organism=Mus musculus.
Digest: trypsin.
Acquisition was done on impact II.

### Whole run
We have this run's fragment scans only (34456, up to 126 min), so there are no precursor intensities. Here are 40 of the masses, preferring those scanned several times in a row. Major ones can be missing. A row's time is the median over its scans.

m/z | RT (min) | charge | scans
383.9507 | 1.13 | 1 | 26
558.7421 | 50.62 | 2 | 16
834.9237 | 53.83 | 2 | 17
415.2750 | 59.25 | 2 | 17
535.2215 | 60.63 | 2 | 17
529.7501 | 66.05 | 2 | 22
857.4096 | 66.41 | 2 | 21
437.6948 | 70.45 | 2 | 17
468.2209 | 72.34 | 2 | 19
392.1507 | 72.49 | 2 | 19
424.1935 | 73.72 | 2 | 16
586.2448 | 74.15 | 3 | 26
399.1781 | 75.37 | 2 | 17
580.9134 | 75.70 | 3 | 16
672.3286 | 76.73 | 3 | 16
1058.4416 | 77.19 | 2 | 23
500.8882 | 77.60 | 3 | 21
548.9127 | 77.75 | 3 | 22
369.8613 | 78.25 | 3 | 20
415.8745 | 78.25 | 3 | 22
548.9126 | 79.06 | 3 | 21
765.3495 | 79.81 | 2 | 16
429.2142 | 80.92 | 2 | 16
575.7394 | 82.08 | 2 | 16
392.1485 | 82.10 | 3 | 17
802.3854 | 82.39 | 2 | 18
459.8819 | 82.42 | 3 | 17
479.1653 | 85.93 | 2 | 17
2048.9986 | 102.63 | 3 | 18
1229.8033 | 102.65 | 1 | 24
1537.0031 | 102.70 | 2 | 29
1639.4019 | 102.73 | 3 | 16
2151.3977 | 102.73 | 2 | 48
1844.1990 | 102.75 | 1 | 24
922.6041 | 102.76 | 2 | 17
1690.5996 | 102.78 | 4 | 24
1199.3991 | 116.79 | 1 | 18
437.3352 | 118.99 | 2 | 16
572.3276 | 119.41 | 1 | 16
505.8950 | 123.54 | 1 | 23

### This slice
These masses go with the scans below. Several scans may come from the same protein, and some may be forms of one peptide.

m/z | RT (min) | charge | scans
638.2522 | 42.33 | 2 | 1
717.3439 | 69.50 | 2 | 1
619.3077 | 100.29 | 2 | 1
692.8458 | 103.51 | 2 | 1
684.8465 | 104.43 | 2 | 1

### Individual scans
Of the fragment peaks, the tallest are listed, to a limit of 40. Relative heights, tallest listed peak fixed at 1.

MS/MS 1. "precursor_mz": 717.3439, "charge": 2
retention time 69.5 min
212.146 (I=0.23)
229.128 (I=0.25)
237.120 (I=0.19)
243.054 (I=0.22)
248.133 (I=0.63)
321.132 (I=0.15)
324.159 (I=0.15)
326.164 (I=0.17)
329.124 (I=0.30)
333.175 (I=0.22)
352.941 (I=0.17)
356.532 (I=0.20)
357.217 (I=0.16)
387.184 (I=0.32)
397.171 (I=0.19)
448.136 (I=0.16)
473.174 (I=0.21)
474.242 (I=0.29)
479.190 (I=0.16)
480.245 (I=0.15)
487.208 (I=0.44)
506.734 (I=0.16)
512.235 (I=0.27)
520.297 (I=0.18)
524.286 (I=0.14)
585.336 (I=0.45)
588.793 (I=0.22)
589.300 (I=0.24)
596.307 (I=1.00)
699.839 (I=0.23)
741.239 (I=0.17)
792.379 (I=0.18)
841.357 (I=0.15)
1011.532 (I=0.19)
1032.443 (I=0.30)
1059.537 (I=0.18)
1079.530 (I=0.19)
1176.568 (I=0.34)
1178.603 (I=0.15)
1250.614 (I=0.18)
Peptide candidates: {"EQPLDEELKDAF": 0.75}
Protein: Sodium/potassium-transporting ATPase subunit alpha-1 (Atp1a1, Q8VDN2), if the peptide is right
Fragment assignments:
212.146 (I=0.23) <?>
229.128 (I=0.25) <?>
237.120 (I=0.19) <y2>
243.054 (I=0.22) <?>
248.133 (I=0.63) <?>
321.132 (I=0.15) <?>
324.159 (I=0.15) <?>
326.164 (I=0.17) <?>
329.124 (I=0.30) <?>
333.175 (I=0.22) <?>
352.941 (I=0.17) <?>
356.532 (I=0.20) <?>
357.217 (I=0.16) <?>
387.184 (I=0.32) <?>
397.171 (I=0.19) <?>
448.136 (I=0.16) <?>
473.174 (I=0.21) <?>
474.242 (I=0.29) <?>
479.190 (I=0.16) <?>
480.245 (I=0.15) <y4>
487.208 (I=0.44) <?>
506.734 (I=0.16) <?>
512.235 (I=0.27) <?>
520.297 (I=0.18) <?>
524.286 (I=0.14) <?>
585.336 (I=0.45) <?>
588.793 (I=0.22) <y10++>
589.300 (I=0.24) <y10++ M+1>
596.307 (I=1.00) <?>
699.839 (I=0.23) <?>
741.239 (I=0.17) <?>
792.379 (I=0.18) <?>
841.357 (I=0.15) <b7>
1011.532 (I=0.19) <?>
1032.443 (I=0.30) <?>
1059.537 (I=0.18) <?>
1079.530 (I=0.19) <y9>
1176.568 (I=0.34) <y10>
1178.603 (I=0.15) <?>
1250.614 (I=0.18) <b11-H2O>

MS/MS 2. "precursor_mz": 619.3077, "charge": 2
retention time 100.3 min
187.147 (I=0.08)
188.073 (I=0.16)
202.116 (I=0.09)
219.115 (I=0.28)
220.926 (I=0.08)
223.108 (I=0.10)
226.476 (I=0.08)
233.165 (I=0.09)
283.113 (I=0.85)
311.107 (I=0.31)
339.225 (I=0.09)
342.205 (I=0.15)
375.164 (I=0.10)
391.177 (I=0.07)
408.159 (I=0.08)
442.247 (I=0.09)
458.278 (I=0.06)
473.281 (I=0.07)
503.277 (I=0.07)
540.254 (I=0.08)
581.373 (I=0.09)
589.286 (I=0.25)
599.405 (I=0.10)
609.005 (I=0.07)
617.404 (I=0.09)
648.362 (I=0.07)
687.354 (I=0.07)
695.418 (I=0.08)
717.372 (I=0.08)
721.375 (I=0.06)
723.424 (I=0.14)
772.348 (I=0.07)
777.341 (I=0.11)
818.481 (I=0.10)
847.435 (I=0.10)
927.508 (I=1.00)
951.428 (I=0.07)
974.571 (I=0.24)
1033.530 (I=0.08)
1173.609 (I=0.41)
Peptide candidates: {"M(ox)YPLKPTWW": 0.99}
Protein: Sodium/potassium-transporting ATPase subunit alpha-1 (Atp1a1, Q8VDN2)
Fragment assignments:
187.147 (I=0.08) <?>
188.073 (I=0.16) <?>
202.116 (I=0.09) <?>
219.115 (I=0.28) <?>
220.926 (I=0.08) <?>
223.108 (I=0.10) <?>
226.476 (I=0.08) <?>
233.165 (I=0.09) <?>
283.113 (I=0.85) <a2>
311.107 (I=0.31) <b2>
339.225 (I=0.09) <?>
342.205 (I=0.15) <?>
375.164 (I=0.10) <?>
391.177 (I=0.07) <y2>
408.159 (I=0.08) <b3>
442.247 (I=0.09) <?>
458.278 (I=0.06) <?>
473.281 (I=0.07) <?>
503.277 (I=0.07) <?>
540.254 (I=0.08) <?>
581.373 (I=0.09) <?>
589.286 (I=0.25) <y4>
599.405 (I=0.10) <?>
609.005 (I=0.07) <?>
617.404 (I=0.09) <?>
648.362 (I=0.07) <?>
687.354 (I=0.07) <?>
695.418 (I=0.08) <?>
717.372 (I=0.08) <y5>
721.375 (I=0.06) <?>
723.424 (I=0.14) <internal PLKPTW>
772.348 (I=0.07) <?>
777.341 (I=0.11) <?>
818.481 (I=0.10) <?>
847.435 (I=0.10) <b7>
927.508 (I=1.00) <y7>
951.428 (I=0.07) <?>
974.571 (I=0.24) <?>
1033.530 (I=0.08) <b8>
1173.609 (I=0.41) <?>

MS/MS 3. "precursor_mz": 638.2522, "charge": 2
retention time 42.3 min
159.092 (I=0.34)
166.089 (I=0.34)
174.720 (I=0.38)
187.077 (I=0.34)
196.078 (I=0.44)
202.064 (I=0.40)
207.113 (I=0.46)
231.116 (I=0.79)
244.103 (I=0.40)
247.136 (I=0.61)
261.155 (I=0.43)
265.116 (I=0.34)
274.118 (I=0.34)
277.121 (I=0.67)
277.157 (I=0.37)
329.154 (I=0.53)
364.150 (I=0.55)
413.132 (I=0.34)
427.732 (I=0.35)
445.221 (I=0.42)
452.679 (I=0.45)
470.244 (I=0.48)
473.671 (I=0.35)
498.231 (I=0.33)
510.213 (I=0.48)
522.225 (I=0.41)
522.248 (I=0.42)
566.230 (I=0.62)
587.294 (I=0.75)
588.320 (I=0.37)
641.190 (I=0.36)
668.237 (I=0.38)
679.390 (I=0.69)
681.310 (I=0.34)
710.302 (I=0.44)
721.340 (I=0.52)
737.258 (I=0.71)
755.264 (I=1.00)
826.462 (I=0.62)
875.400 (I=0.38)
Peptide candidates: {"WNDHDSPEEF": 0.55}
Protein: Acyl-coenzyme A synthetase ACSM1, mitochondrial (Acsm1, Q91VA0), if the peptide is right
Fragment assignments:
159.092 (I=0.34) <immonium W>
166.089 (I=0.34) <y1>
174.720 (I=0.38) <?>
187.077 (I=0.34) <?>
196.078 (I=0.44) <?>
202.064 (I=0.40) <?>
207.113 (I=0.46) <?>
231.116 (I=0.79) <?>
244.103 (I=0.40) <?>
247.136 (I=0.61) <?>
261.155 (I=0.43) <?>
265.116 (I=0.34) <?>
274.118 (I=0.34) <?>
277.121 (I=0.67) <y2-H2O>
277.157 (I=0.37) <?>
329.154 (I=0.53) <?>
364.150 (I=0.55) <?>
413.132 (I=0.34) <?>
427.732 (I=0.35) <?>
445.221 (I=0.42) <?>
452.679 (I=0.45) <?>
470.244 (I=0.48) <?>
473.671 (I=0.35) <?>
498.231 (I=0.33) <?>
510.213 (I=0.48) <?>
522.225 (I=0.41) <?>
522.248 (I=0.42) <?>
566.230 (I=0.62) <?>
587.294 (I=0.75) <?>
588.320 (I=0.37) <?>
641.190 (I=0.36) <?>
668.237 (I=0.38) <b5>
679.390 (I=0.69) <?>
681.310 (I=0.34) <?>
710.302 (I=0.44) <?>
721.340 (I=0.52) <?>
737.258 (I=0.71) <b6-H2O>
755.264 (I=1.00) <b6>
826.462 (I=0.62) <?>
875.400 (I=0.38) <?>

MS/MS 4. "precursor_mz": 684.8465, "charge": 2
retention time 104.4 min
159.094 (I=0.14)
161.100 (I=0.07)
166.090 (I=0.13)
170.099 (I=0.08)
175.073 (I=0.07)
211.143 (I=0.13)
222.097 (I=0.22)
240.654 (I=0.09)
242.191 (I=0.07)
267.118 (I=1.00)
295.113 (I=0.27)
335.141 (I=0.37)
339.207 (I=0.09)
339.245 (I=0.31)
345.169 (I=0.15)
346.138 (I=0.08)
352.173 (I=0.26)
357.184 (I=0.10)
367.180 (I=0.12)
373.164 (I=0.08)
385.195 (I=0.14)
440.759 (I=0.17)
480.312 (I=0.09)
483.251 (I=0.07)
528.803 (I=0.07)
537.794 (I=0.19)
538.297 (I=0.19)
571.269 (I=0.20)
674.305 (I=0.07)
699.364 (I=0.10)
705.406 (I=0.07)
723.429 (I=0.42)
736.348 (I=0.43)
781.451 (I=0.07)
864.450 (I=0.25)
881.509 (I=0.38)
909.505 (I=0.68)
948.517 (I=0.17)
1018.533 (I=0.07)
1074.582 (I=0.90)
Peptide candidates: {"MYPLKPTWWF": 0.60}
Protein: Sodium/potassium-transporting ATPase subunit alpha-1 (Atp1a1, Q8VDN2), if the peptide is right
Fragment assignments:
159.094 (I=0.14) <immonium W>
161.100 (I=0.07) <?>
166.090 (I=0.13) <?>
170.099 (I=0.08) <?>
175.073 (I=0.07) <?>
211.143 (I=0.13) <?>
222.097 (I=0.22) <?>
240.654 (I=0.09) <?>
242.191 (I=0.07) <?>
267.118 (I=1.00) <a2>
295.113 (I=0.27) <b2>
335.141 (I=0.37) <?>
339.207 (I=0.09) <?>
339.245 (I=0.31) <?>
345.169 (I=0.15) <?>
346.138 (I=0.08) <?>
352.173 (I=0.26) <?>
357.184 (I=0.10) <b6-NH3++>
367.180 (I=0.12) <?>
373.164 (I=0.08) <?>
385.195 (I=0.14) <?>
440.759 (I=0.17) <?>
480.312 (I=0.09) <?>
483.251 (I=0.07) <?>
528.803 (I=0.07) <?>
537.794 (I=0.19) <y8++>
538.297 (I=0.19) <y8++ M+1>
571.269 (I=0.20) <internal PTWW>
674.305 (I=0.07) <?>
699.364 (I=0.10) <?>
705.406 (I=0.07) <?>
723.429 (I=0.42) <?>
736.348 (I=0.43) <y5>
781.451 (I=0.07) <?>
864.450 (I=0.25) <y6>
881.509 (I=0.38) <?>
909.505 (I=0.68) <?>
948.517 (I=0.17) <?>
1018.533 (I=0.07) <?>
1074.582 (I=0.90) <y8>

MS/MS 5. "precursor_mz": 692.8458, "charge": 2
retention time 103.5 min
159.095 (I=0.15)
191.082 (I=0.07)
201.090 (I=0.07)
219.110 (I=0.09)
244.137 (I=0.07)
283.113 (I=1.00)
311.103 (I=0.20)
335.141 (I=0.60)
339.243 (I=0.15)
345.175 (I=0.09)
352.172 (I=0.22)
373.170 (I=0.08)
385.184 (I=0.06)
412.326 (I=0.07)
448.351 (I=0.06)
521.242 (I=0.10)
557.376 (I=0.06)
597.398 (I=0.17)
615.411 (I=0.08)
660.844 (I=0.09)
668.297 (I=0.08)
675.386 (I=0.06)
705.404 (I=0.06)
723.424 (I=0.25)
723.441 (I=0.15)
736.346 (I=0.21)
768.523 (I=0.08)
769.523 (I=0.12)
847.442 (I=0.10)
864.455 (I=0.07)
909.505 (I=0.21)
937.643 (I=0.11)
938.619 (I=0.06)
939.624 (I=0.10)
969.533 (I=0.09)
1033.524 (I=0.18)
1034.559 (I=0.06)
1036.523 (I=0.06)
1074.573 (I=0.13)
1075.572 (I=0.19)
Compared with scan 2, the neutral mass is about 147.08 Da heavier. Shared peaks include scan 2's b2, b7 and b8. Moved by the same mass: that scan's y4 to 736.346 (y5 here), y5 to 864.455 (y6 here), y7 to 1074.573 (y8 here).
Peptide candidates: {"M(ox)YPLKPTWWF": 0.95}
Protein: Sodium/potassium-transporting ATPase subunit alpha-1 (Atp1a1, Q8VDN2)
Fragment assignments:
159.095 (I=0.15) <immonium W>
191.082 (I=0.07) <?>
201.090 (I=0.07) <?>
219.110 (I=0.09) <?>
244.137 (I=0.07) <?>
283.113 (I=1.00) <a2>
311.103 (I=0.20) <b2>
335.141 (I=0.60) <?>
339.243 (I=0.15) <internal PLK>
345.175 (I=0.09) <internal WW-CO>
352.172 (I=0.22) <y2>
373.170 (I=0.08) <internal WW>
385.184 (I=0.06) <?>
412.326 (I=0.07) <?>
448.351 (I=0.06) <?>
521.242 (I=0.10) <b4>
557.376 (I=0.06) <?>
597.398 (I=0.17) <?>
615.411 (I=0.08) <?>
660.844 (I=0.09) <precursor-CH4SO++>
668.297 (I=0.08) <?>
675.386 (I=0.06) <?>
705.404 (I=0.06) <?>
723.424 (I=0.25) <internal PLKPTW>
723.441 (I=0.15) <?>
736.346 (I=0.21) <y5>
768.523 (I=0.08) <?>
769.523 (I=0.12) <?>
847.442 (I=0.10) <b7>
864.455 (I=0.07) <y6>
909.505 (I=0.21) <?>
937.643 (I=0.11) <?>
938.619 (I=0.06) <?>
939.624 (I=0.10) <?>
969.533 (I=0.09) <?>
1033.524 (I=0.18) <b8>
1034.559 (I=0.06) <?>
1036.523 (I=0.06) <?>
1074.573 (I=0.13) <y8>
1075.572 (I=0.19) <?>

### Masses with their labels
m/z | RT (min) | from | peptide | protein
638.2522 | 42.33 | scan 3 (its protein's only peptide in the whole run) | WNDHDSPEEF (uncertain) | Acsm1, if the peptide is right (rests on one peptide)
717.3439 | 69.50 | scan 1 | EQPLDEELKDAF (uncertain) | Atp1a1, if the peptide is right
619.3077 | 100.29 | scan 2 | M(ox)YPLKPTWW | Atp1a1
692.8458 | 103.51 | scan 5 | M(ox)YPLKPTWWF | Atp1a1
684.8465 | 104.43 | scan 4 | MYPLKPTWWF (uncertain) | Atp1a1, if the peptide is right

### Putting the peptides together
- Scans 2 and 5: 2 peptides of Sodium/potassium-transporting ATPase subunit alpha-1 (Atp1a1, Q8VDN2). These scans cover residues 980-989 of its 1023 residues. Scans 1 and 4 may belong here too.